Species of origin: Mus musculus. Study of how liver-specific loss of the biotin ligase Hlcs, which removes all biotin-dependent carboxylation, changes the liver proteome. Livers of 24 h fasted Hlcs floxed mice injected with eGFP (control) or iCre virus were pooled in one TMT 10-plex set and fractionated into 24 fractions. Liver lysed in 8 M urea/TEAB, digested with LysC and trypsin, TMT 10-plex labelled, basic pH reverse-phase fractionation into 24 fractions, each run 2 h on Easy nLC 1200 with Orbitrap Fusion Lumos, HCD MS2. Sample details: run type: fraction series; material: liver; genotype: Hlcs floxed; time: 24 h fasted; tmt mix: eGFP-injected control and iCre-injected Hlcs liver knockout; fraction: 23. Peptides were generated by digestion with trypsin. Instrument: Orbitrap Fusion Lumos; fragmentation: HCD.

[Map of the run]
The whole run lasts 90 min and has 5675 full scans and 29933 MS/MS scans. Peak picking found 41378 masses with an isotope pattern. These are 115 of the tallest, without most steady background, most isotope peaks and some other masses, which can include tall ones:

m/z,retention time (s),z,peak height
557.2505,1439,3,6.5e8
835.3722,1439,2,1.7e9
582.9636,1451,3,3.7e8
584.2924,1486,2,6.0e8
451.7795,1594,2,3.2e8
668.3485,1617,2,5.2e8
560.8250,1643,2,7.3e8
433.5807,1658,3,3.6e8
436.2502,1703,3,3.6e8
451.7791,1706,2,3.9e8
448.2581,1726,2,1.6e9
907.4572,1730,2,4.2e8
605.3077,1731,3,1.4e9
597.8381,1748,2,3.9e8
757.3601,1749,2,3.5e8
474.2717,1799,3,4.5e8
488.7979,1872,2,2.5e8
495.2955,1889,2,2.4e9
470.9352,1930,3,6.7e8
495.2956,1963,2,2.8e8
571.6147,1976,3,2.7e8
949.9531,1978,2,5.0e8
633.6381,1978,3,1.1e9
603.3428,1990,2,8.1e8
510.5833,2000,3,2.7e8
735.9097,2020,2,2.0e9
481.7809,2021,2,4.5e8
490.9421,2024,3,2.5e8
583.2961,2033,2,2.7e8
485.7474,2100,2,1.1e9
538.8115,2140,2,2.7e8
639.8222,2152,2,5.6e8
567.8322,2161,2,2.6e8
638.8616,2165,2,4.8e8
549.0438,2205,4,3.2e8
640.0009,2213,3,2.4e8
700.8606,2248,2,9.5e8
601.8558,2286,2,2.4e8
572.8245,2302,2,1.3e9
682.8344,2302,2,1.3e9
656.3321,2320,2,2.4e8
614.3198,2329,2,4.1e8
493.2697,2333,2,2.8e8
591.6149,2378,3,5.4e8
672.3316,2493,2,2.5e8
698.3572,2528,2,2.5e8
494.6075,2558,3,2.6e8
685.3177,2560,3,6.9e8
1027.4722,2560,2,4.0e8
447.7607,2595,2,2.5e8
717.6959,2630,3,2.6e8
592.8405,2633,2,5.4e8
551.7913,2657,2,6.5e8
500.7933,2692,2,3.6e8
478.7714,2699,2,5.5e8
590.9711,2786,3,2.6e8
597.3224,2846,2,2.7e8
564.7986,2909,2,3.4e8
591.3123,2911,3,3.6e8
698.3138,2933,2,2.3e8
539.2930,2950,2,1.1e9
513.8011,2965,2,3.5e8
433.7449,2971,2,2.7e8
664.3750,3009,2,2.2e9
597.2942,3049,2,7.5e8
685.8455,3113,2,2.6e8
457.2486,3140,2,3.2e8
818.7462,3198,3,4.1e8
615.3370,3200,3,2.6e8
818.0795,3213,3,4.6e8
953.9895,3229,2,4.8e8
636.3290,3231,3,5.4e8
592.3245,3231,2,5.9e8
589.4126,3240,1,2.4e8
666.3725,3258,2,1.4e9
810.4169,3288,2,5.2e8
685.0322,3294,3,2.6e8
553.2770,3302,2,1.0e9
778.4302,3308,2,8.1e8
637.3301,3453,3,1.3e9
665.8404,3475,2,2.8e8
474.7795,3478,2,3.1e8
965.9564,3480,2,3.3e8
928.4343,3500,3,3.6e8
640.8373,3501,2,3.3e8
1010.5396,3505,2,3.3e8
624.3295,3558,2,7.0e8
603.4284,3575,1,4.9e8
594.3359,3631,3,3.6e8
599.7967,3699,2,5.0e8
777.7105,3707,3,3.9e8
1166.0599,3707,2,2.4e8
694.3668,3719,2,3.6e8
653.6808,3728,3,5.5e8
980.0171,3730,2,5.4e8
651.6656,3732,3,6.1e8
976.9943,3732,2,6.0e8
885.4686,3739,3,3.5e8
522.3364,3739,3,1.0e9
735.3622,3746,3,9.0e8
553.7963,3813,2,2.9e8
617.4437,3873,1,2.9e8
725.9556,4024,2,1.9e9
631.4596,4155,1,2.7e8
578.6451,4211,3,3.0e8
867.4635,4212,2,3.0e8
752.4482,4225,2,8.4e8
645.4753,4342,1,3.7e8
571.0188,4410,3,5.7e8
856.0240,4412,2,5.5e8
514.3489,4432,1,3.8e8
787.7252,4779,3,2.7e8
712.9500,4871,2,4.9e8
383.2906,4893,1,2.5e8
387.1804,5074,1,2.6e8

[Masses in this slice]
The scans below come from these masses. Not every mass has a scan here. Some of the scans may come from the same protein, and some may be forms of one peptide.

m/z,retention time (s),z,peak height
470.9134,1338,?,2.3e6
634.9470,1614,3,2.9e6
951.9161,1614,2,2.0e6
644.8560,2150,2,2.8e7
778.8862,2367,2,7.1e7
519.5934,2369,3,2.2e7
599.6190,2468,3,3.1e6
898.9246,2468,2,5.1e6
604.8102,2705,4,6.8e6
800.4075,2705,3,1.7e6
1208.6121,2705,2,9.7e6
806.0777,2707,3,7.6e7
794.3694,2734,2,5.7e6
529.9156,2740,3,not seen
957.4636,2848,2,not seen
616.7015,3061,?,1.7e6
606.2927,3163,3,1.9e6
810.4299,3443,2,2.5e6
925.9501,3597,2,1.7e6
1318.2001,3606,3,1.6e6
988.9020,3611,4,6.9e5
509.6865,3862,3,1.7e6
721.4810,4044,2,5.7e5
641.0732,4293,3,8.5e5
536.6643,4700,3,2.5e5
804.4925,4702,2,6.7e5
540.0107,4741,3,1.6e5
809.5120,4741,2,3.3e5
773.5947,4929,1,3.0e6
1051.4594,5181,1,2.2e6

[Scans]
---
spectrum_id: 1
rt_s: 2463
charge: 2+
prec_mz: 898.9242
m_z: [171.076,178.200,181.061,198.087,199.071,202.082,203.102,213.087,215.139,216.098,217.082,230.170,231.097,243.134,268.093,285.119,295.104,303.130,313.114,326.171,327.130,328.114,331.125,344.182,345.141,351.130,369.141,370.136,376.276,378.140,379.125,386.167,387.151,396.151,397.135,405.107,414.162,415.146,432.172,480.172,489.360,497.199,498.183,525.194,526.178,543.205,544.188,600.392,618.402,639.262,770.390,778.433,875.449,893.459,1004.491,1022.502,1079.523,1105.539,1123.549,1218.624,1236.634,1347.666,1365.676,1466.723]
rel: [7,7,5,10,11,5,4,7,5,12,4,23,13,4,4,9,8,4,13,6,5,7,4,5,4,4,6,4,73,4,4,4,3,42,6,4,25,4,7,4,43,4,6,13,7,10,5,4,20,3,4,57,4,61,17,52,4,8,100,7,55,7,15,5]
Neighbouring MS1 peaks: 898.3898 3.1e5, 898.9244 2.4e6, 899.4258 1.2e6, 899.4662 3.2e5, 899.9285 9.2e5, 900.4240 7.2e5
Best candidate: ESNTELTEDC[Carbamidomethyl]EIK[TMT6plex]
Confidence: 0.99
Protein: HMW kininogen-II (Kng2, Q6S9I3)
Labelled peaks:
  198.087 NT-H2O internal
  199.071 b2-H2O
  202.082 SN internal
  203.102 TE-CO internal
  213.087 TE-H2O internal
  215.139 LT internal
  216.098 NT internal
  217.082 b2
  230.170 whole tag
  231.097 TE internal
  243.134 EL internal
  303.130 a3
  313.114 b3-H2O
  326.171 TEL-H2O internal
  327.130 NTE-H2O internal
  331.125 b3
  344.182 TEL internal
  345.141 NTE internal
  376.276 y1
  405.107 EDC[Carbamidomethyl] internal
  414.162 b4-H2O
  415.146 b4-NH3
  432.172 b4
  489.360 y2
  543.205 b5-H2O
  544.188 b5-NH3
  600.392 y3-H2O
  618.402 y3
  778.433 y4
  875.449 y5-H2O
  893.459 y5
  1004.491 y6-H2O
  1022.502 y6
  1105.539 y7-H2O
  1123.549 y7
  1218.624 y8-H2O
  1236.634 y8
  1347.666 y9-H2O
  1365.676 y9
  1466.723 y10

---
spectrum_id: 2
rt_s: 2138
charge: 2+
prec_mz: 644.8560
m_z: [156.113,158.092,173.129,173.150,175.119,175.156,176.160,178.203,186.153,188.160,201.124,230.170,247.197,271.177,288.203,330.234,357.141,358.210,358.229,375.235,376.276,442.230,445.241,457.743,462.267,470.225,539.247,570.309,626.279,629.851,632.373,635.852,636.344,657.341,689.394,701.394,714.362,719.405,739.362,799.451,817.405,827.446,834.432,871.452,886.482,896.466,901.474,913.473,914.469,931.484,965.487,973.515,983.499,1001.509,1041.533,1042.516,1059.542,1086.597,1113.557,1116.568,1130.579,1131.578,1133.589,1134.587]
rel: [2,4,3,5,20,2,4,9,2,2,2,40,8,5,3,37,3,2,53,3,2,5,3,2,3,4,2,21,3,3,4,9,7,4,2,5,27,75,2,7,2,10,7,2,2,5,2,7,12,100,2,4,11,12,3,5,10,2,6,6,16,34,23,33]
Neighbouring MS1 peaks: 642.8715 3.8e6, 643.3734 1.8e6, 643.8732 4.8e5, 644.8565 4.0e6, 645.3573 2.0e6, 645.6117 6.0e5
Best candidate: [TMT6plex]-QPDSGISSIR
Confidence: 0.99
Protein: Dolichyl-diphosphooligosaccharide--protein glycosyltransferase subunit 1 (Rpn1, Q91YQ5)
Labelled peaks:
  158.092 y1-NH3
  173.129 IS-CO internal
  175.119 y1
  201.124 IS internal
  230.170 whole tag
  271.177 y2-NH3
  288.203 y2
  330.234 a1
  357.141 PDSG internal
  358.210 y3-NH3
  358.229 b1
  375.235 y3
  445.241 y4-NH3
  462.267 y4
  470.225 PDSGI internal
  570.309 b3
  632.373 y6
  635.852 prec-H2O^2+
  636.344 prec-NH3^2+
  657.341 b4
  701.394 y7-H2O
  714.362 b5
  719.405 y7
  799.451 a6
  817.405 y8-NH3
  827.446 b6
  834.432 y8
  896.466 b7-H2O
  913.473 y9-H2O
  931.484 y9
  973.515 a8
  983.499 b8-H2O
  1001.509 b8

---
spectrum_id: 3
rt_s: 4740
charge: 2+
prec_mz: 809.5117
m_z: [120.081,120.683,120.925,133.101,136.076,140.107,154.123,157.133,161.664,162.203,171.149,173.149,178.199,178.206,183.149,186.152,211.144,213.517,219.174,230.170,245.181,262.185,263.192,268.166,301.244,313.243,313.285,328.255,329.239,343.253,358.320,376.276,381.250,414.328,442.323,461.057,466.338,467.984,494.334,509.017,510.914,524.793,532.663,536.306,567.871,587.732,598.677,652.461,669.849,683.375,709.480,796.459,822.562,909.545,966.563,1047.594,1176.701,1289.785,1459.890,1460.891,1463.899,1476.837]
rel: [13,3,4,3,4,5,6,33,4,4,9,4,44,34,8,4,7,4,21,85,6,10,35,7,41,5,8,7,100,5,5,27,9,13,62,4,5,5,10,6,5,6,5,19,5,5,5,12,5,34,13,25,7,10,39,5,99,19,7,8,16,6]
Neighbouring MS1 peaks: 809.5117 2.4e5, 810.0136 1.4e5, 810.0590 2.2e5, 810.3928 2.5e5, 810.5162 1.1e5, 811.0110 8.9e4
Best candidate: [TMT6plex]-VIPIGLLFC[Carbamidomethyl]K[TMT6plex]
Confidence: 0.99
Protein: Serotransferrin (Tf, Q921I1)
Labelled peaks:
  120.081 F immonium
  183.149 IP-CO internal
  211.144 IP internal
  230.170 whole tag
  268.166 PIG internal
  301.244 a1
  329.239 b1
  376.276 y1
  381.250 IPIG internal
  414.328 a2
  442.323 b2
  494.334 PIGLL internal
  536.306 y2
  652.461 b4
  683.375 y3
  709.480 b5
  796.459 y4
  822.562 b6
  909.545 y5
  966.563 y6
  1176.701 y8
  1289.785 y9

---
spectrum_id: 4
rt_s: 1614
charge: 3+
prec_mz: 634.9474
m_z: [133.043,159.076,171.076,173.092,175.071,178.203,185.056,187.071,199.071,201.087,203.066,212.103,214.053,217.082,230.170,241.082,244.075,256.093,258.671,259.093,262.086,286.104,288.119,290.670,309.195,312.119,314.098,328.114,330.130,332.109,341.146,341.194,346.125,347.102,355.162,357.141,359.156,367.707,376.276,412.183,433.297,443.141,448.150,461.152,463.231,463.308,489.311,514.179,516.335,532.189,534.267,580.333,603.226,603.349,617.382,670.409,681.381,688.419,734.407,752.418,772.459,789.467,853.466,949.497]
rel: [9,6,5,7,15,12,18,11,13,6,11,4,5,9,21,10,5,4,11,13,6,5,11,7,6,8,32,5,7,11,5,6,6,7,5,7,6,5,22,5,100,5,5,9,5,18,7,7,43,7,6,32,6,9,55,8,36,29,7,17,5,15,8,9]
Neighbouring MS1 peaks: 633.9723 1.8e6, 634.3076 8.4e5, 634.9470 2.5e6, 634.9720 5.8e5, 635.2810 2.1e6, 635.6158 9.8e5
Best candidate: DSEEAATGEC[Carbamidomethyl]TATM[Oxidation]GK[TMT6plex]
Confidence: 0.99
Protein: HMW kininogen-II (Kng2, Q6S9I3)
Labelled peaks:
  133.043 C(cam) immonium
  159.076 TG internal
  173.092 AT internal
  175.071 a2
  185.056 b2-H2O
  187.071 GE internal
  199.071 SE-H2O internal
  201.087 EA internal
  203.066 b2
  217.082 SE internal
  230.170 whole tag
  241.082 EE-H2O internal
  244.075 C[Carbamidomethyl]T-H2O internal
  258.671 y3-CH4SO^2+
  259.093 EE internal
  262.086 C[Carbamidomethyl]T internal
  288.119 TGE internal
  290.670 y3^2+
  309.195 y4-CH4SO^2+
  312.119 EEA-H2O internal
  314.098 b3-H2O
  328.114 SEE-H2O internal
  330.130 EEA internal
  332.109 b3
  341.194 y4^2+
  346.125 SEE internal
  347.102 GEC[Carbamidomethyl] internal
  359.156 ATGE internal
  367.707 y5-H2O^2+
  376.276 y1
  433.297 y2
  443.141 b4-H2O
  448.150 TGEC[Carbamidomethyl] internal
  461.152 b4
  514.179 b5-H2O
  516.335 y3-CH4SO
  532.189 b5
  580.333 y3
  603.226 b6
  617.382 y4-CH4SO
  681.381 y4
  688.419 y5-CH4SO
  734.407 y5-H2O
  752.418 y5
  789.467 y6-CH4SO
  853.466 y6
  949.497 y7-CH4SO

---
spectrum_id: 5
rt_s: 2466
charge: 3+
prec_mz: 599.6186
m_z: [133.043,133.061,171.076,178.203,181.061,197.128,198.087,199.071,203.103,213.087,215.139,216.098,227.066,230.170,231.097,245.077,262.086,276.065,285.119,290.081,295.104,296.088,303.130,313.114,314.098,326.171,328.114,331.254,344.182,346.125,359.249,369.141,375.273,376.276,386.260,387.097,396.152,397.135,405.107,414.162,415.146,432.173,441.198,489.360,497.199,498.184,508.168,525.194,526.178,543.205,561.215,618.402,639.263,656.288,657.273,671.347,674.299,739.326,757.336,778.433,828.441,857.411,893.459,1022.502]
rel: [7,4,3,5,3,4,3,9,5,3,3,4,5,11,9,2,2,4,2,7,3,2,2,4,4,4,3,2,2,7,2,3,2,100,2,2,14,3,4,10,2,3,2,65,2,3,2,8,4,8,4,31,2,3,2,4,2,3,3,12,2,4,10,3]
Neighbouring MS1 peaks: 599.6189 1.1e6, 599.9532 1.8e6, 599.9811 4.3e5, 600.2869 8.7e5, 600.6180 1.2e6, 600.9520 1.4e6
The same neutral mass as scan 1, at another charge and at about the same time. Recurring here: scan 1's b4, y1, y2, y3, y4, y5 and y6.
Best candidate: ESNTELTEDC[Carbamidomethyl]EIK[TMT6plex]
Confidence: 0.99
Protein: HMW kininogen-II (Kng2, Q6S9I3)
Labelled peaks:
  133.043 C(cam) immonium
  197.128 LT-H2O internal
  198.087 NT-H2O internal
  199.071 b2-H2O
  203.103 TE-CO internal
  213.087 TE-H2O internal
  215.139 LT internal
  216.098 NT internal
  227.066 ED-H2O internal
  230.170 whole tag
  231.097 TE internal
  245.077 ED internal
  262.086 C[Carbamidomethyl]E-CO internal
  276.065 DC[Carbamidomethyl] internal
  290.081 C[Carbamidomethyl]E internal
  303.130 a3
  313.114 b3-H2O
  314.098 b3-NH3
  326.171 TEL-H2O internal
  328.114 TED-H2O internal
  344.182 TEL internal
  346.125 TED internal
  359.249 y1-NH3
  376.276 y1
  387.097 EDC[Carbamidomethyl]-H2O internal
  405.107 EDC[Carbamidomethyl] internal
  414.162 b4-H2O
  415.146 b4-NH3
  432.173 b4
  489.360 y2
  543.205 b5-H2O
  561.215 b5
  618.402 y3
  656.288 b6-H2O
  657.273 b6-NH3
  674.299 b6
  757.336 b7-H2O
  778.433 y4
  893.459 y5
  1022.502 y6

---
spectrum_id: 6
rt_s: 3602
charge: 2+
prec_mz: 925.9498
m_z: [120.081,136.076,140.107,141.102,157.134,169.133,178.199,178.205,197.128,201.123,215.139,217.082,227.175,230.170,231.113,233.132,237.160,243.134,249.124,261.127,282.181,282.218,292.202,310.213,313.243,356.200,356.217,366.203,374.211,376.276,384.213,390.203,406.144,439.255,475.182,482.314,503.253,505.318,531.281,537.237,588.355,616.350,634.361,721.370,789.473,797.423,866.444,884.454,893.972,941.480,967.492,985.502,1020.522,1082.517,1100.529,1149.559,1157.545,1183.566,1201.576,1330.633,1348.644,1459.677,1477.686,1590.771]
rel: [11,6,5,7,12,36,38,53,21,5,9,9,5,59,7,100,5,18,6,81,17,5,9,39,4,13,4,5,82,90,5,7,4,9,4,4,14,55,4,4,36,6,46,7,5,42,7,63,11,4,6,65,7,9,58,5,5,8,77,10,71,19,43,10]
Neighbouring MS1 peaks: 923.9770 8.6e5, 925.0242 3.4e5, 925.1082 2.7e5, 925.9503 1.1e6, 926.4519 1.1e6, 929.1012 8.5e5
Best candidate: M[Oxidation]LLEFTDTSYEEK[TMT6plex]
Confidence: 0.99
Protein: Glutathione S-transferase Mu 5 (Gstm5, P48774)
Labelled peaks:
  120.081 F immonium
  136.076 Y immonium
  197.128 b2-CH4SO
  215.139 LE-CO internal
  217.082 TD internal
  227.175 LL internal
  230.170 whole tag
  231.113 FT-H2O internal
  233.132 a2
  243.134 LE internal
  249.124 FT internal
  261.127 b2
  310.213 b3-CH4SO
  356.200 b3-H2O
  356.217 LLE internal
  374.211 b3
  376.276 y1
  390.203 LEF internal
  439.255 b4-CH4SO
  503.253 b4
  505.318 y2
  616.350 y3-H2O
  634.361 y3
  797.423 y4
  866.444 y5-H2O
  884.454 y5
  967.492 y6-H2O
  985.502 y6
  1082.517 y7-H2O
  1100.529 y7
  1183.566 y8-H2O
  1201.576 y8
  1330.633 y9-H2O
  1348.644 y9
  1459.677 y10-H2O
  1477.686 y10
  1590.771 y11

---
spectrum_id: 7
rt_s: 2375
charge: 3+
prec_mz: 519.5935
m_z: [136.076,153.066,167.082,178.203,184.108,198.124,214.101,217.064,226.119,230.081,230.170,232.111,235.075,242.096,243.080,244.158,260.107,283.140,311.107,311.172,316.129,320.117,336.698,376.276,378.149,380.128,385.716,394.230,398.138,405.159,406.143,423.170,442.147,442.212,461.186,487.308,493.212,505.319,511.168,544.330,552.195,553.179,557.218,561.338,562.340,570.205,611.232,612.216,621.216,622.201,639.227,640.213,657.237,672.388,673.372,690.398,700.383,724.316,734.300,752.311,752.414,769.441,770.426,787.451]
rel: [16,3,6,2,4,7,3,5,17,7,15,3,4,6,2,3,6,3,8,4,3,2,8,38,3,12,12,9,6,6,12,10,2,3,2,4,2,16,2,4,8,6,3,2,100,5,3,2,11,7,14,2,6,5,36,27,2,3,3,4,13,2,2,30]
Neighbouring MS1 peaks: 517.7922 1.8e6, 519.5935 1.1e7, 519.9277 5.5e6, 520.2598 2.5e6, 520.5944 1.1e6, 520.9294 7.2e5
Best candidate: QMYM[Oxidation]SLPQGEK[TMT6plex]
Confidence: 0.99
Protein: Glutamine synthetase (Glul, P15105)
Labelled peaks:
  136.076 Y immonium
  198.124 PQ-CO internal
  217.064 M[Oxidation]S-H2O internal
  226.119 PQ internal
  230.170 whole tag
  232.111 a2
  235.075 M[Oxidation]S internal
  242.096 b2-H2O
  243.080 b2-NH3
  244.158 y2-H2O^2+
  260.107 b2
  283.140 PQG internal
  311.107 YM[Oxidation] internal
  336.698 y4-H2O^2+
  376.276 y1
  380.128 YM[Oxidation]S-H2O internal
  385.716 y5-NH3^2+
  394.230 y5^2+
  398.138 YM[Oxidation]S internal
  405.159 b3-H2O
  406.143 b3-NH3
  423.170 b3
  442.147 MYM[Oxidation] internal
  487.308 y2-H2O
  505.319 y2
  544.330 y3-H2O
  552.195 b4-H2O
  553.179 b4-NH3
  562.340 y3
  570.205 b4
  639.227 b5-H2O
  640.213 b5-NH3
  657.237 b5
  672.388 y4-H2O
  673.372 y4-NH3
  690.398 y4
  752.311 b6-H2O
  769.441 y5-H2O
  770.426 y5-NH3
  787.451 y5

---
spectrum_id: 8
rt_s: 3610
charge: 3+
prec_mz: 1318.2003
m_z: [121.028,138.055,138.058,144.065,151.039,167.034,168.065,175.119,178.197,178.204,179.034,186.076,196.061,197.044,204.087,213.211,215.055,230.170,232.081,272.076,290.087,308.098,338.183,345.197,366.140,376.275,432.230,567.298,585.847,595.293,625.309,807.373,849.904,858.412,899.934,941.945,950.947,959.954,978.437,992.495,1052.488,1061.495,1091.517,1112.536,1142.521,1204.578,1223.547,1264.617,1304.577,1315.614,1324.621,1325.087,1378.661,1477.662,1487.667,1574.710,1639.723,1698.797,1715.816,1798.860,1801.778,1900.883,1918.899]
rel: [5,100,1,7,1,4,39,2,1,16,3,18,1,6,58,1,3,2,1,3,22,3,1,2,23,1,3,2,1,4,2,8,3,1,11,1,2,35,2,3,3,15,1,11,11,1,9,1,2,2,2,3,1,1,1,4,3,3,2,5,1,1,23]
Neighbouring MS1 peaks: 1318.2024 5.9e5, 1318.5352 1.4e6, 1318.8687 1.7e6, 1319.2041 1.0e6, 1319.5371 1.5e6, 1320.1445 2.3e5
Best candidate: [TMT6plex]-DSYPDGN[Glycan:HexNAc4Hex5NeuGc2]ITWYR
Confidence: 0.90
Protein: CD166 antigen (Alcam, Q61490)
Labelled peaks:
  138.055 oxonium HexNAc fragment
  144.065 oxonium HexNAc fragment
  168.065 oxonium HexNAc-2H2O
  175.119 y1
  186.076 oxonium HexNAc-H2O
  204.087 oxonium HexNAc
  230.170 whole tag
  290.087 oxonium NeuGc-H2O
  308.098 oxonium NeuGc
  338.183 y2
  345.197 b1
  366.140 oxonium HexHexNAc
  432.230 b2
  567.298 a3
  595.293 b3
  625.309 y4
  807.373 b5
  858.412 Y0^2+
  959.954 Y1^2+
  978.437 b7
  1061.495 Y2^2+
  1091.517 b8
  1142.521 Y3^2+
  1223.547 Y4^2+
  1304.577 Y5^2+
  1715.816 Y0
  1918.899 Y1

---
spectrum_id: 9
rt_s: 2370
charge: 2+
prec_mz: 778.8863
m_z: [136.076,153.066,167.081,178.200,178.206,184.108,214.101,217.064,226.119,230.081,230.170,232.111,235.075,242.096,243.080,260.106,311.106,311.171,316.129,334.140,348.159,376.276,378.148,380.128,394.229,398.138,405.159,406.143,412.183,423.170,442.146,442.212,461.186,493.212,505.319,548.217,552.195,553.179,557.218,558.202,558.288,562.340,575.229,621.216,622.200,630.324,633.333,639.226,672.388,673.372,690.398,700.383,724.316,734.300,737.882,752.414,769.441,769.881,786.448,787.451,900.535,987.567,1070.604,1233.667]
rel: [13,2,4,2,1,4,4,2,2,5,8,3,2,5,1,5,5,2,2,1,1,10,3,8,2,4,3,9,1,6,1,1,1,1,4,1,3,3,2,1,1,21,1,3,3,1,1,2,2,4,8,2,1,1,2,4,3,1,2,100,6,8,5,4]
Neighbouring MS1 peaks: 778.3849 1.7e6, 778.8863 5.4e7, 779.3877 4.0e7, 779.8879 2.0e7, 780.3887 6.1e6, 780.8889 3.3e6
The same neutral mass as scan 7, at another charge and at about the same time. Recurring here: that scan's b2, b3, y1, y2, y3, y4, y5 and y5^2+.
Best candidate: QMYM[Oxidation]SLPQGEK[TMT6plex]
Confidence: 0.99
Protein: Glutamine synthetase (Glul, P15105)
Labelled peaks:
  136.076 Y immonium
  217.064 M[Oxidation]S-H2O internal
  226.119 PQ internal
  230.170 whole tag
  232.111 a2
  235.075 M[Oxidation]S internal
  242.096 b2-H2O
  243.080 b2-NH3
  260.106 b2
  311.106 YM[Oxidation] internal
  348.159 M[Oxidation]SL internal
  376.276 y1
  380.128 YM[Oxidation]S-H2O internal
  394.229 y5^2+
  398.138 YM[Oxidation]S internal
  405.159 b3-H2O
  406.143 b3-NH3
  412.183 PQGE internal
  423.170 b3
  442.146 MYM[Oxidation] internal
  505.319 y2
  552.195 b4-H2O
  553.179 b4-NH3
  562.340 y3
  639.226 b5-H2O
  672.388 y4-H2O
  673.372 y4-NH3
  690.398 y4
  769.441 y5-H2O
  769.881 prec-H2O^2+
  787.451 y5
  900.535 y6
  987.567 y7
  1070.604 y8-CH4SO
  1233.667 y9-CH4SO

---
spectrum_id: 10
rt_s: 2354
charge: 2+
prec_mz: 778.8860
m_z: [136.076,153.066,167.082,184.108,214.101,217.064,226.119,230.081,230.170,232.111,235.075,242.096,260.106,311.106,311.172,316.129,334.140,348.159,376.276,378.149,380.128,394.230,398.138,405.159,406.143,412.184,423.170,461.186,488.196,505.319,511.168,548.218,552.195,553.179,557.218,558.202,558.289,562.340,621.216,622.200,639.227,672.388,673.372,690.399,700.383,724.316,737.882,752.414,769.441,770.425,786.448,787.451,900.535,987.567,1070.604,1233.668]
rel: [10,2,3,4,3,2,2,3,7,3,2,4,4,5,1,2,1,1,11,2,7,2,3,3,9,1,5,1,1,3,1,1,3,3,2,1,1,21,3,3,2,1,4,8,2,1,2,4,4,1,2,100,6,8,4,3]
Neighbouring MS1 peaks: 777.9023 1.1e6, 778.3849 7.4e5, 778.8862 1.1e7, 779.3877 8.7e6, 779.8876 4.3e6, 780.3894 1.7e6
Same precursor as scan 9 and at about the same time. The peaks in common include scan 9's y1, y2, y3, y4, y5, y5^2+, y6 and y7.
Best candidate: QMYM[Oxidation]SLPQGEK[TMT6plex]
Confidence: 0.99
Protein: Glutamine synthetase (Glul, P15105)
Labelled peaks:
  136.076 Y immonium
  217.064 M[Oxidation]S-H2O internal
  226.119 PQ internal
  230.170 whole tag
  232.111 a2
  235.075 M[Oxidation]S internal
  242.096 b2-H2O
  260.106 b2
  311.106 YM[Oxidation] internal
  348.159 M[Oxidation]SL internal
  376.276 y1
  380.128 YM[Oxidation]S-H2O internal
  394.230 y5^2+
  398.138 YM[Oxidation]S internal
  405.159 b3-H2O
  406.143 b3-NH3
  412.184 PQGE internal
  423.170 b3
  505.319 y2
  552.195 b4-H2O
  553.179 b4-NH3
  562.340 y3
  639.227 b5-H2O
  672.388 y4-H2O
  673.372 y4-NH3
  690.399 y4
  769.441 y5-H2O
  770.425 y5-NH3
  787.451 y5
  900.535 y6
  987.567 y7
  1070.604 y8-CH4SO
  1233.668 y9-CH4SO

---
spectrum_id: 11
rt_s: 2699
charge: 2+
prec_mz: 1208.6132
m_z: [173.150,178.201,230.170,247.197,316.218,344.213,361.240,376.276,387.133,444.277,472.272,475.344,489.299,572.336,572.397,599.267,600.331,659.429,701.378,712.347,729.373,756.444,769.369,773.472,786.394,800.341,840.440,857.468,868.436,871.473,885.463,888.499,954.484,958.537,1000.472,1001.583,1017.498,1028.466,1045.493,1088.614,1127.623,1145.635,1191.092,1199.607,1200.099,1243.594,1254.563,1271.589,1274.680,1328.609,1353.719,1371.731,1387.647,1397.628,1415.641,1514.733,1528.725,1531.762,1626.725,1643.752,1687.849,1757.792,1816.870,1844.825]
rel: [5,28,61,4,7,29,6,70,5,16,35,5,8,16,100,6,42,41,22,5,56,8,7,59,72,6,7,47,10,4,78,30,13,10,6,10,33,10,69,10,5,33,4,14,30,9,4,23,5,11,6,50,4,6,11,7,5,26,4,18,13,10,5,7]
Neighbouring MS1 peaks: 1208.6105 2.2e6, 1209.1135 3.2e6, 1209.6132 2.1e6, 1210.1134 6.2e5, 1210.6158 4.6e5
Best candidate: [TMT6plex]-NQQEGVC[Carbamidomethyl]PEGSIDNSPVK[TMT6plex]
Confidence: 0.99
Protein: Serotransferrin (Tf, Q921I1)
Labelled peaks:
  230.170 whole tag
  316.218 a1
  344.213 b1
  376.276 y1
  387.133 C[Carbamidomethyl]PE internal
  444.277 a2
  472.272 b2
  475.344 y2
  572.336 a3
  572.397 y3
  599.267 PEGSID internal
  600.331 b3
  659.429 y4
  701.378 a4
  712.347 b4-NH3
  729.373 b4
  756.444 y5-NH3
  769.369 b5-NH3
  773.472 y5
  786.394 b5
  857.468 a6
  868.436 b6-NH3
  871.473 y6-NH3
  885.463 b6
  888.499 y6
  1001.583 y7
  1017.498 a7
  1028.466 b7-NH3
  1045.493 b7
  1088.614 y8
  1127.623 y9-H2O
  1145.635 y9
  1199.607 prec-H2O^2+
  1200.099 prec-NH3^2+
  1243.594 a9
  1254.563 b9-NH3
  1271.589 b9
  1274.680 y10
  1328.609 b10
  1353.719 y11-H2O
  1371.731 y11
  1387.647 a11
  1397.628 b11-H2O
  1415.641 b11
  1514.733 y12-NH3
  1528.725 b12
  1531.762 y12
  1626.725 b13-NH3
  1643.752 b13
  1687.849 y14
  1757.792 b14
  1844.825 b15

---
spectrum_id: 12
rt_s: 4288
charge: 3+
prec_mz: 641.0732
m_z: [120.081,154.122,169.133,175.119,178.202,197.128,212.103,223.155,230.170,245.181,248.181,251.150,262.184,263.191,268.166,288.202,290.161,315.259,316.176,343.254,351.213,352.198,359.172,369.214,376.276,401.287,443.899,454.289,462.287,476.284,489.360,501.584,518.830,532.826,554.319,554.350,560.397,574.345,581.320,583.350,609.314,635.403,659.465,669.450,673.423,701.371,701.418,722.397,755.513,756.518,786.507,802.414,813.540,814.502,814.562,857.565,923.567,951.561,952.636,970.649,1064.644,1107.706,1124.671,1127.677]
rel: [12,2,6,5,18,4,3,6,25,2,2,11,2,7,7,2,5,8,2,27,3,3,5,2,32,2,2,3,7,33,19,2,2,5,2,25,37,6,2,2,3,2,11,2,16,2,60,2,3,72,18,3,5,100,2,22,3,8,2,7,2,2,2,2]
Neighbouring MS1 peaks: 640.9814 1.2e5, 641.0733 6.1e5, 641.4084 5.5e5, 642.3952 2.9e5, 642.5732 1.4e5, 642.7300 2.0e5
Best candidate: [TMT6plex]-IPNFLHLTPVAIK[TMT6plex]
Confidence: 0.99
Protein: Small ribosomal subunit protein mS35 (Mrps35, Q8BJZ4)
Labelled peaks:
  120.081 F immonium
  169.133 PV-CO internal
  197.128 PV internal
  212.103 PN internal
  223.155 LH-CO internal
  230.170 whole tag
  245.181 y2^2+
  251.150 LH internal
  268.166 PVA internal
  315.259 a1
  343.254 b1
  352.198 HLT internal
  359.172 PNF internal
  369.214 TPVA internal
  376.276 y1
  476.284 b6^2+
  489.360 y2
  532.826 b7^2+
  554.350 b3
  560.397 y3
  574.345 b8-H2O^2+
  583.350 b8^2+
  609.314 PNFLH internal
  635.403 prec-NH3^3+
  659.465 y4
  673.423 a4
  701.418 b4
  722.397 PNFLHL internal
  756.518 y5
  786.507 a5
  814.502 b5
  857.565 y6
  923.567 a6
  951.561 b6
  952.636 y7-H2O
  970.649 y7
  1064.644 b7
  1107.706 y8

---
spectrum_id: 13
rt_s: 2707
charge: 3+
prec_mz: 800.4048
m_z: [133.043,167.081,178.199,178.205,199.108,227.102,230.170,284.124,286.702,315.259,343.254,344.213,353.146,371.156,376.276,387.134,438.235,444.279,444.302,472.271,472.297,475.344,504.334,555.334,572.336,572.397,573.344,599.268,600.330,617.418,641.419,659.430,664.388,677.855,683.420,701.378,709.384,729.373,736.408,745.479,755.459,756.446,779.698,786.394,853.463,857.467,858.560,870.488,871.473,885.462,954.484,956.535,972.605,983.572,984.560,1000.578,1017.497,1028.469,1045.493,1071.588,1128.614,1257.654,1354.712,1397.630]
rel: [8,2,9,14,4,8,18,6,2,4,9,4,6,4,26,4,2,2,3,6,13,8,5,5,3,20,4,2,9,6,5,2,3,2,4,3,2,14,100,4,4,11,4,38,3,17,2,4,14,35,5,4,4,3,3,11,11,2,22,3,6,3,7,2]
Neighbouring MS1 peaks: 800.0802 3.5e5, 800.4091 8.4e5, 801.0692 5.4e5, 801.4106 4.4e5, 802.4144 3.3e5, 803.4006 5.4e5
Against scan 11, this peptide measures about 17.02 Da lighter. Recurring here: scan 11's b4, b5, b6, b7, y1, y2, y3 and y4. Shifted by that mass: scan 11's y5 to 756.446, y6 to 871.473, y7 to 984.560, y8 to 1071.588, y9 to 1128.614.
Best candidate: [TMT6plex]-NQQEGVC[Carbamidomethyl]PEGSIDN[Ammonia-loss]SPVK[TMT6plex]
Confidence: 0.75
Protein: Serotransferrin (Tf, Q921I1), if the peptide is right
Labelled peaks:
  133.043 C(cam) immonium
  199.108 PE-CO internal
  227.102 PE internal
  230.170 whole tag
  284.124 PEG internal
  286.702 y3^2+
  344.213 b1
  371.156 PEGS internal
  376.276 y1
  387.134 C[Carbamidomethyl]PE internal
  444.279 a2
  472.271 b2
  475.344 y2
  572.336 a3
  572.397 y3
  599.268 PEGSID internal
  600.330 b3
  641.419 y4-H2O
  659.430 y4
  677.855 y11^2+
  701.378 a4
  729.373 b4
  756.446 y5
  786.394 b5
  853.463 y6-H2O
  857.467 a6
  871.473 y6
  885.462 b6
  984.560 y7
  1017.497 a7
  1028.469 b7-NH3
  1045.493 b7
  1071.588 y8
  1128.614 y9
  1257.654 y10
  1354.712 y11
  1397.630 b11-H2O

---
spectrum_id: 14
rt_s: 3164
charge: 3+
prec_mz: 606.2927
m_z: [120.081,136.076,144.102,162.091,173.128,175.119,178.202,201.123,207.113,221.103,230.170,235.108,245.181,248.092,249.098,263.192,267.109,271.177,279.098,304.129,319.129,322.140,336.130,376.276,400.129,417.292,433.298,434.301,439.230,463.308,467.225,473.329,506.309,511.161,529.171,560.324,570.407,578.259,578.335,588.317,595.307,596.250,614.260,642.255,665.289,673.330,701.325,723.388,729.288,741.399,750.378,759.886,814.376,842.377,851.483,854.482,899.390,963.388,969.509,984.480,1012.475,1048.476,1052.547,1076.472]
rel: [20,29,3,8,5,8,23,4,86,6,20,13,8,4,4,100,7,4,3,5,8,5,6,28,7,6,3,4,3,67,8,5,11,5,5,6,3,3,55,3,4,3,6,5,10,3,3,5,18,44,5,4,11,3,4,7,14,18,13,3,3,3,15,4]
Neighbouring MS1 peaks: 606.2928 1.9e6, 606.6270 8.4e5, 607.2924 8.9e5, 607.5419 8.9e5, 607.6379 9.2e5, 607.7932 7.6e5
Best candidate: SFSLEHM[Oxidation]DIYDSK[TMT6plex]
Confidence: 0.99
Protein: Enpp5 protein (Enpp5, Q5FWJ8)
Labelled peaks:
  120.081 F immonium
  136.076 Y immonium
  173.128 SL-CO internal
  201.123 SL internal
  207.113 a2
  230.170 whole tag
  235.108 b2
  249.098 EH-H2O internal
  267.109 EH internal
  279.098 YD internal
  304.129 b3-H2O
  322.140 b3
  376.276 y1
  400.129 HM[Oxidation]D internal
  463.308 y2
  467.225 SLEH internal
  529.171 EHM[Oxidation]D internal
  560.324 y3-H2O
  578.335 y3
  673.330 a6
  701.325 b6
  723.388 y4-H2O
  741.399 y4
  854.482 y5
  899.390 b8-CH4SO
  963.388 b8
  969.509 y6
  1012.475 b9-CH4SO
  1048.476 a9
  1052.547 y7-CH4SO
  1076.472 b9

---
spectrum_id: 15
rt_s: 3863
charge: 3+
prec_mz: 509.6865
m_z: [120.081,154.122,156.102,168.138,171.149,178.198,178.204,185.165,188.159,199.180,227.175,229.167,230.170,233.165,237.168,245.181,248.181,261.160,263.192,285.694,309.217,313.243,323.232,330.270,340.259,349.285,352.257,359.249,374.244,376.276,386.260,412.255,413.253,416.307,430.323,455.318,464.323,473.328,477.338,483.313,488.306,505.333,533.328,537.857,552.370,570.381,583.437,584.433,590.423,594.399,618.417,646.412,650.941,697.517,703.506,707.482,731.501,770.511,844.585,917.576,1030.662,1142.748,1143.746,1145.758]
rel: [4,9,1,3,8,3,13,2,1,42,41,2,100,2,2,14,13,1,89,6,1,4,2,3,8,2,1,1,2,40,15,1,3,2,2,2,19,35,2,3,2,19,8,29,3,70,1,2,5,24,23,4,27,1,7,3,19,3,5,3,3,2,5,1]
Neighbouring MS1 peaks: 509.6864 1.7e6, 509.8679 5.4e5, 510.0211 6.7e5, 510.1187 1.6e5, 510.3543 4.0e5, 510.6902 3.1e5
Best candidate: ILLLFK[TMT6plex]PPK[TMT6plex]
Confidence: 0.99
Protein: Band 3 anion transport protein (Slc4a1, P04919)
Labelled peaks:
  120.081 F immonium
  199.180 a2
  227.175 b2
  230.170 whole tag
  233.165 LF-CO internal
  237.168 y2^2+
  261.160 LF internal
  285.694 y3^2+
  340.259 b3
  359.249 y1-NH3
  374.244 LLF internal
  376.276 y1
  455.318 y2-H2O
  464.323 y4^2+
  473.328 y2
  477.338 FK[TMT6plex]-CO internal
  505.333 FK[TMT6plex] internal
  537.857 y5^2+
  552.370 y3-H2O
  570.381 y3
  594.399 y6^2+
  618.417 LFK[TMT6plex] internal
  650.941 y7^2+
  707.482 y8^2+
  731.501 LLFK[TMT6plex] internal

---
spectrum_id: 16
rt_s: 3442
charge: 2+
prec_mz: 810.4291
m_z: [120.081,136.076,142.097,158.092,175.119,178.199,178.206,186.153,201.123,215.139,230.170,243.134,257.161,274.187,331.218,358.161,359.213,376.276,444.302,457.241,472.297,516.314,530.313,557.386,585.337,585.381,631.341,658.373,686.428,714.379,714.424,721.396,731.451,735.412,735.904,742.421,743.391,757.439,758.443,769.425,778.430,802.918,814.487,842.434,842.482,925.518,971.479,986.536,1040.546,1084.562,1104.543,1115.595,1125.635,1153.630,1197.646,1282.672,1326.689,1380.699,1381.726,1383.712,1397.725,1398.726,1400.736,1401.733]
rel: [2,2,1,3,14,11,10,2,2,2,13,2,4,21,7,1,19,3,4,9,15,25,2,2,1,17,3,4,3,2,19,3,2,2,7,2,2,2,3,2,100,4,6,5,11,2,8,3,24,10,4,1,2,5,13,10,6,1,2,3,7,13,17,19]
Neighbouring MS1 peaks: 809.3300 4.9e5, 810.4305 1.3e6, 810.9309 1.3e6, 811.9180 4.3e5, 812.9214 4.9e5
Best candidate: [TMT6plex]-ELLEQM[Oxidation]DLEVR
Confidence: 0.99
Protein: Vesicle transport through interaction with t-SNAREs homolog 1A (Vti1a, O89116)
Labelled peaks:
  158.092 y1-NH3
  175.119 y1
  230.170 whole tag
  257.161 y2-NH3
  274.187 y2
  331.218 a1
  358.161 DLE internal
  359.213 b1
  444.302 a2
  472.297 b2
  516.314 y4
  557.386 a3
  585.381 b3
  631.341 y5
  686.428 a4
  714.379 y6-CH4SO
  714.424 b4
  778.430 prec-CH4SO^2+
  814.487 a5
  842.434 y7-CH4SO
  842.482 b5
  925.518 b6-CH4SO
  971.479 y8-CH4SO
  1040.546 b7-CH4SO
  1084.562 y9-CH4SO
  1104.543 b7
  1153.630 b8-CH4SO
  1197.646 y10-CH4SO
  1282.672 b9-CH4SO

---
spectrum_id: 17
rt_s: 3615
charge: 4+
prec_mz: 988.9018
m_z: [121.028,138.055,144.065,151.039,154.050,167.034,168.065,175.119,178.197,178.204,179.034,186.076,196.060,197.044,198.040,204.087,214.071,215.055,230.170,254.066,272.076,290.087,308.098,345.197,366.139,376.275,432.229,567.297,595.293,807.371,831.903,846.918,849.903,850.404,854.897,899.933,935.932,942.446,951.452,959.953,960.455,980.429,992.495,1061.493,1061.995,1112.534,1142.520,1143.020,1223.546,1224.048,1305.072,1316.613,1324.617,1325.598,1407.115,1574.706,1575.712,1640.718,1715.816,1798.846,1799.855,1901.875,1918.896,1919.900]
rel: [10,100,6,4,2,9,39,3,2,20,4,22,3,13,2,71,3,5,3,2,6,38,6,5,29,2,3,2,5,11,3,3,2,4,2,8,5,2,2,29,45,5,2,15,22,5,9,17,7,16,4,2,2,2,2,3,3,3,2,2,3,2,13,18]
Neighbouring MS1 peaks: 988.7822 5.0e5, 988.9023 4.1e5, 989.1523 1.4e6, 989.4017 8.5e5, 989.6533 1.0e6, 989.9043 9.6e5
Best candidate: [TMT6plex]-DSYPDGN[Glycan:HexNAc4Hex5NeuGc2]ITWYR
Confidence: 0.90
Protein: CD166 antigen (Alcam, Q61490)
Labelled peaks:
  138.055 oxonium HexNAc fragment
  144.065 oxonium HexNAc fragment
  168.065 oxonium HexNAc-2H2O
  175.119 y1
  186.076 oxonium HexNAc-H2O
  204.087 oxonium HexNAc
  230.170 whole tag
  290.087 oxonium NeuGc-H2O
  308.098 oxonium NeuGc
  345.197 b1
  366.139 oxonium HexHexNAc
  432.229 b2
  567.297 a3
  595.293 b3
  807.371 b5
  959.953 Y1^2+
  960.455 Y1^2+ isotope
  1061.493 Y2^2+
  1061.995 Y2^2+ isotope
  1142.520 Y3^2+
  1143.020 Y3^2+ isotope
  1223.546 Y4^2+
  1224.048 Y4^2+ isotope
  1715.816 Y0
  1918.896 Y1
  1919.900 Y1 isotope

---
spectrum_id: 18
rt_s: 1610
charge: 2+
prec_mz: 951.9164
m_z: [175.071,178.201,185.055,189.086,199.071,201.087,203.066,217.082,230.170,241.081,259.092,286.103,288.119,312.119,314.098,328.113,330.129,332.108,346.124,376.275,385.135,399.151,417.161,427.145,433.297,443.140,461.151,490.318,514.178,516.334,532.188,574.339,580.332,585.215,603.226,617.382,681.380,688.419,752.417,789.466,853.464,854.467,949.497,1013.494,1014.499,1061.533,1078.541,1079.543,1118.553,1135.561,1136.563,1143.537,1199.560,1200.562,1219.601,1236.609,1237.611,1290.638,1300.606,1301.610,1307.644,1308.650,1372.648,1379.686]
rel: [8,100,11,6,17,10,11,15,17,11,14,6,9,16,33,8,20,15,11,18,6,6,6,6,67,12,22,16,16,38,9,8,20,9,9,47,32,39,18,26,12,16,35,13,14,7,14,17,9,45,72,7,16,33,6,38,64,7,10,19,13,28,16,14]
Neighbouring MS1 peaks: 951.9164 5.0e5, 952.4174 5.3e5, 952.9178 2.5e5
Same neutral mass as scan 4, at another charge and at about the same time. The peaks in common include that scan's b5, b6, y1, y2, y3, y4, y5 and y6.
Best candidate: DSEEAATGEC[Carbamidomethyl]TATM[Oxidation]GK[TMT6plex]
Confidence: 0.99
Protein: HMW kininogen-II (Kng2, Q6S9I3)
Labelled peaks:
  175.071 a2
  185.055 b2-H2O
  203.066 b2
  230.170 whole tag
  288.119 TGE internal
  312.119 EEA-H2O internal
  314.098 b3-H2O
  328.113 SEE-H2O internal
  330.129 EEA internal
  332.108 b3
  346.124 SEE internal
  376.275 y1
  417.161 SEEA internal
  433.297 y2
  443.140 b4-H2O
  461.151 b4
  514.178 b5-H2O
  516.334 y3-CH4SO
  532.188 b5
  580.332 y3
  585.215 b6-H2O
  603.226 b6
  617.382 y4-CH4SO
  681.380 y4
  688.419 y5-CH4SO
  752.417 y5
  789.466 y6-CH4SO
  853.464 y6
  949.497 y7-CH4SO
  1013.494 y7
  1014.499 y7 isotope
  1078.541 y8-CH4SO
  1079.543 y8-CH4SO isotope
  1135.561 y9-CH4SO
  1199.560 y9
  1236.609 y10-CH4SO
  1300.606 y10
  1307.644 y11-CH4SO

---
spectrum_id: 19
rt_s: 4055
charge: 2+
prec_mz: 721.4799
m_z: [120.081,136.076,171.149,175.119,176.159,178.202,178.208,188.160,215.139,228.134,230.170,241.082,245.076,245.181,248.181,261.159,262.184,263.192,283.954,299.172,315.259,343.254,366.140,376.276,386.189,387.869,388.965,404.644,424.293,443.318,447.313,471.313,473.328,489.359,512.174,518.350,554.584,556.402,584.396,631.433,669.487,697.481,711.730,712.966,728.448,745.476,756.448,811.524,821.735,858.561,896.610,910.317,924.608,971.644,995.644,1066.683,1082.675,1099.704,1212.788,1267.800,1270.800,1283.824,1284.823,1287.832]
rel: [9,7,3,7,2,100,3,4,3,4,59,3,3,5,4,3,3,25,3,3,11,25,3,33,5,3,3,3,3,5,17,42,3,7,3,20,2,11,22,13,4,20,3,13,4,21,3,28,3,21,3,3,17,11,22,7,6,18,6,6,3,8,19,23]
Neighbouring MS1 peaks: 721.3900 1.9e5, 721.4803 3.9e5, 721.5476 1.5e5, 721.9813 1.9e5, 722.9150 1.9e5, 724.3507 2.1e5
Best candidate: [TMT6plex]-LQILNLAAK[TMT6plex]
Confidence: 0.99
Protein: AP-3 complex subunit beta-1 (Ap3b1, Q9Z1T1)
Labelled peaks:
  228.134 LN internal
  230.170 whole tag
  299.172 NLA internal
  315.259 a1
  343.254 b1
  376.276 y1
  443.318 a2
  447.313 y2
  471.313 b2
  518.350 y3
  556.402 a3
  584.396 b3
  631.433 y4
  669.487 a4
  697.481 b4
  712.966 prec-NH3^2+
  728.448 y5-NH3
  745.476 y5
  811.524 b5
  858.561 y6
  896.610 a6
  924.608 b6
  971.644 y7
  995.644 b7
  1066.683 b8
  1082.675 y8-NH3
  1099.704 y8

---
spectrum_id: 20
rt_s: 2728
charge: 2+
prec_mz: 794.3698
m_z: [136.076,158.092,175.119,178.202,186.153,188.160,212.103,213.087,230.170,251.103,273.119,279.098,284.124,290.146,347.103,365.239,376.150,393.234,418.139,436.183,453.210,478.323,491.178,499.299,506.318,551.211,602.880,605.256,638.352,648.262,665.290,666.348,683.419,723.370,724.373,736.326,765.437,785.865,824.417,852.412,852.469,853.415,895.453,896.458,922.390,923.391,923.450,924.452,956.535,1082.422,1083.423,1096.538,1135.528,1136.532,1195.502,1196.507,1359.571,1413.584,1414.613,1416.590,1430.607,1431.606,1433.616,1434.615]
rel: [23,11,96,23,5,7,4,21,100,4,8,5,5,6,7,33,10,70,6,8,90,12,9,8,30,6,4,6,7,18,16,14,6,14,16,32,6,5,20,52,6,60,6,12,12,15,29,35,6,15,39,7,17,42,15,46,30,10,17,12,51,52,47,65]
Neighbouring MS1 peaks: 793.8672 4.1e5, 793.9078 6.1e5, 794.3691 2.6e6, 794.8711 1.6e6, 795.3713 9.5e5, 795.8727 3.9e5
Best candidate: [TMT6plex]-YIC[Carbamidomethyl]GEAPDYDR
Confidence: 0.99
Protein: Glutathione S-transferase Mu 5 (Gstm5, P48774)
Labelled peaks:
  136.076 Y immonium
  158.092 y1-NH3
  175.119 y1
  213.087 PD internal
  230.170 whole tag
  251.103 DY-CO internal
  273.119 y2-NH3
  279.098 DY internal
  284.124 APD internal
  290.146 y2
  347.103 C[Carbamidomethyl]GE internal
  365.239 a1
  376.150 PDY internal
  393.234 b1
  418.139 C[Carbamidomethyl]GEA internal
  436.183 y3-NH3
  453.210 y3
  478.323 a2
  491.178 PDYD internal
  506.318 b2
  551.211 y4-NH3
  638.352 a3
  648.262 y5-NH3
  665.290 y5
  666.348 b3
  723.370 b4
  736.326 y6
  824.417 a5
  852.412 b5
  895.453 a6
  922.390 y8
  923.450 b6
  1082.422 y9
  1135.528 b8
  1195.502 y10

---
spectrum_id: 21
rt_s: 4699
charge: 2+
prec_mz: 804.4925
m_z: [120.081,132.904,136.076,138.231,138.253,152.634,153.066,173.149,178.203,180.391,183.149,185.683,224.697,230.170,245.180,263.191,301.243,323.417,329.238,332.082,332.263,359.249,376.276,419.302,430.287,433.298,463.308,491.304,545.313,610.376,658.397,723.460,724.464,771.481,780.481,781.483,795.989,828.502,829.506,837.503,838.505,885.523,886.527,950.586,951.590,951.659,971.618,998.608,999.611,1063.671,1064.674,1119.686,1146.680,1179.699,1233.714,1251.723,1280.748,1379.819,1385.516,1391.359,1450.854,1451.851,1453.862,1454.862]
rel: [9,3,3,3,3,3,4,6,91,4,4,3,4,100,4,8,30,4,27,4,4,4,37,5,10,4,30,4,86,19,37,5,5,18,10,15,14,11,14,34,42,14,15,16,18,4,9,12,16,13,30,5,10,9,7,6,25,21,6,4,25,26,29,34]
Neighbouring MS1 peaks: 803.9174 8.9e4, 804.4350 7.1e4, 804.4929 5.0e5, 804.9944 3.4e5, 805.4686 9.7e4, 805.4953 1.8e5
Best candidate: [TMT6plex]-VTDLLGGLFSK[TMT6plex]
Confidence: 0.99
Protein: Mitochondrial import inner membrane translocase subunit TIM44 (Timm44, O35857)
Labelled peaks:
  120.081 F immonium
  230.170 whole tag
  301.243 a1
  329.238 b1
  359.249 y1-NH3
  376.276 y1
  430.287 b2
  463.308 y2
  545.313 b3
  610.376 y3
  658.397 b4
  723.460 y4
  771.481 b5
  780.481 y5
  828.502 b6
  837.503 y6
  885.523 b7
  886.527 b7 isotope
  950.586 y7
  951.590 y7 isotope
  998.608 b8
  1063.671 y8

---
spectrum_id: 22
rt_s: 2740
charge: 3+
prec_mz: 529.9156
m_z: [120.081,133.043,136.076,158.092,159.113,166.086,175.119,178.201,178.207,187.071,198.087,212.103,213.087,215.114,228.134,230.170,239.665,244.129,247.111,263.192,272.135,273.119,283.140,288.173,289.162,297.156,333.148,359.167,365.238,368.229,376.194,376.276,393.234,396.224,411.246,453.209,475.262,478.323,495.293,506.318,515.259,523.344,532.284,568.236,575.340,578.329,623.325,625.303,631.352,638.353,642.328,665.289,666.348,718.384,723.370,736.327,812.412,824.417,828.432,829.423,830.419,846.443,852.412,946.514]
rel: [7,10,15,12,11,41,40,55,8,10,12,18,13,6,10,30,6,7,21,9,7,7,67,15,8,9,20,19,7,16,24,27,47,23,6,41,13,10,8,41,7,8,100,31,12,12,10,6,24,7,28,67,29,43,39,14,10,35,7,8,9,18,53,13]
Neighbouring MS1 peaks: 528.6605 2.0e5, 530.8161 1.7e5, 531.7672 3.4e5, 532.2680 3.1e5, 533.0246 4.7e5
The same neutral mass as scan 20, at another charge and at about the same time. The peaks in common include that scan's b2, b3, b4, b5, y1, y3, y5 and y6.
Best candidate: [TMT6plex]-YIC[Carbamidomethyl]GEAPDYDR
Confidence: 0.99
Protein: Glutathione S-transferase Mu 5 (Gstm5, P48774)
Labelled peaks:
  133.043 C(cam) immonium
  136.076 Y immonium
  158.092 y1-NH3
  175.119 y1
  230.170 whole tag
  272.135 y2-H2O
  273.119 y2-NH3
  333.148 y5^2+
  365.238 a1
  393.234 b1
  453.209 y3
  478.323 a2
  506.318 b2
  568.236 y4
  638.353 a3
  665.289 y5
  666.348 b3
  723.370 b4
  736.327 y6
  824.417 a5
  852.412 b5

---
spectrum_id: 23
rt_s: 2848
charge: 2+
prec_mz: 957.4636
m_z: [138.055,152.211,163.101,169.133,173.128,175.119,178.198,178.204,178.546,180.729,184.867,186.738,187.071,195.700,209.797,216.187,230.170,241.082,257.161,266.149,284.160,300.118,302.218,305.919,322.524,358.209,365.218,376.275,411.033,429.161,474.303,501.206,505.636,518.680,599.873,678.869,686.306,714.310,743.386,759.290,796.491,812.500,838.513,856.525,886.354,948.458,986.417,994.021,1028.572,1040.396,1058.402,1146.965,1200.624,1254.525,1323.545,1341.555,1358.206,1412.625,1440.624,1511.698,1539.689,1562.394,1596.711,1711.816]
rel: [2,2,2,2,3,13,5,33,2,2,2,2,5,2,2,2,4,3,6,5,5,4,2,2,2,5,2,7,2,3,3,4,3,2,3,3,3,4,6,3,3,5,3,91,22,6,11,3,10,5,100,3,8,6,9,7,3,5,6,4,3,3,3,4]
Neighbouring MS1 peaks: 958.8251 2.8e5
Best candidate: [Acetyl]-AGEEERGDGDPVSVVTVR
Confidence: 0.99
Protein: FH1/FH2 domain-containing protein 1 (Fhod1, Q6P9Q4)
Labelled peaks:
  175.119 y1
  187.071 GE internal
  257.161 y2-NH3
  266.149 PVS-H2O internal
  284.160 PVS internal
  300.118 b3
  358.209 y3-NH3
  429.161 b4
  474.303 y4
  678.869 y13^2+
  686.306 a6
  714.310 b6
  743.386 y14^2+
  838.513 y8-H2O
  856.525 y8
  886.354 b8
  948.458 prec-H2O^2+
  1028.572 y10
  1040.396 b10-H2O
  1058.402 b10
  1200.624 y12
  1254.525 b12
  1323.545 b13-H2O
  1341.555 b13
  1412.625 a14
  1440.624 b14
  1511.698 a15
  1539.689 b15

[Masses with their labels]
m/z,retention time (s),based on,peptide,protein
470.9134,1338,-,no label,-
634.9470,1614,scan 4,DSEEAATGEC[Carbamidomethyl]TATM[Oxidation]GK[TMT6plex],Kng2
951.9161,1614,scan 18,DSEEAATGEC[Carbamidomethyl]TATM[Oxidation]GK[TMT6plex],Kng2
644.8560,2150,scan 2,[TMT6plex]-QPDSGISSIR,Rpn1
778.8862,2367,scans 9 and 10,QMYM[Oxidation]SLPQGEK[TMT6plex],Glul
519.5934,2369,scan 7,QMYM[Oxidation]SLPQGEK[TMT6plex],Glul
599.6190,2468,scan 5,ESNTELTEDC[Carbamidomethyl]EIK[TMT6plex],Kng2
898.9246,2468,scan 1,ESNTELTEDC[Carbamidomethyl]EIK[TMT6plex],Kng2
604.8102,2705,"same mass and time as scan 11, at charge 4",[TMT6plex]-NQQEGVC[Carbamidomethyl]PEGSIDNSPVK[TMT6plex],Tf
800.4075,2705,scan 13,[TMT6plex]-NQQEGVC[Carbamidomethyl]PEGSIDN[Ammonia-loss]SPVK[TMT6plex] (uncertain),"Tf, if the peptide is right"
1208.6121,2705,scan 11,[TMT6plex]-NQQEGVC[Carbamidomethyl]PEGSIDNSPVK[TMT6plex],Tf
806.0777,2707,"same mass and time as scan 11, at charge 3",[TMT6plex]-NQQEGVC[Carbamidomethyl]PEGSIDNSPVK[TMT6plex],Tf
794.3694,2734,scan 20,[TMT6plex]-YIC[Carbamidomethyl]GEAPDYDR,Gstm5
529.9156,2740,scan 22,[TMT6plex]-YIC[Carbamidomethyl]GEAPDYDR,Gstm5
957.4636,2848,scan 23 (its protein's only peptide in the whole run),[Acetyl]-AGEEERGDGDPVSVVTVR,Fhod1 (rests on one peptide)
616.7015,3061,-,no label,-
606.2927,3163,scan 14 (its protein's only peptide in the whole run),SFSLEHM[Oxidation]DIYDSK[TMT6plex],Enpp5 (rests on one peptide)
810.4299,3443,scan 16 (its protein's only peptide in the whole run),[TMT6plex]-ELLEQM[Oxidation]DLEVR,Vti1a (rests on one peptide)
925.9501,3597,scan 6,M[Oxidation]LLEFTDTSYEEK[TMT6plex],Gstm5
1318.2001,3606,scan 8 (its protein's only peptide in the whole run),[TMT6plex]-DSYPDGN[Glycan:HexNAc4Hex5NeuGc2]ITWYR,Alcam (rests on one peptide)
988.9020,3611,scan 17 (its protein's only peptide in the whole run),[TMT6plex]-DSYPDGN[Glycan:HexNAc4Hex5NeuGc2]ITWYR,Alcam (rests on one peptide)
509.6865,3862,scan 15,ILLLFK[TMT6plex]PPK[TMT6plex],Slc4a1
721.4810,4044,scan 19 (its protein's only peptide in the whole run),[TMT6plex]-LQILNLAAK[TMT6plex],Ap3b1 (rests on one peptide)
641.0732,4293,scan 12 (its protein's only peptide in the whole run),[TMT6plex]-IPNFLHLTPVAIK[TMT6plex],Mrps35 (rests on one peptide)
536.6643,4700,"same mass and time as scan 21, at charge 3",[TMT6plex]-VTDLLGGLFSK[TMT6plex],Timm44
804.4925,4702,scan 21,[TMT6plex]-VTDLLGGLFSK[TMT6plex],Timm44
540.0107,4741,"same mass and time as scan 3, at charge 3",[TMT6plex]-VIPIGLLFC[Carbamidomethyl]K[TMT6plex],Tf
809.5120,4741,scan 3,[TMT6plex]-VIPIGLLFC[Carbamidomethyl]K[TMT6plex],Tf
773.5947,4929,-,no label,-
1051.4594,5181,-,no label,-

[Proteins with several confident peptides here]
- Scans 1, 4, 5 and 18: 2 peptides of HMW kininogen-II (Kng2, Q6S9I3). These scans cover residues 98-113 and 330-342 of its 644 residues.
- Scans 3 and 11: 2 peptides of Serotransferrin (Tf, Q921I1). These scans cover residues 148-157 and 344-361 of its 697 residues. Scan 13 may belong here too.
- Scans 6, 20 and 22: 2 peptides of Glutathione S-transferase Mu 5 (Gstm5, P48774). These scans cover residues 22-34 and 36-46 of its 224 residues.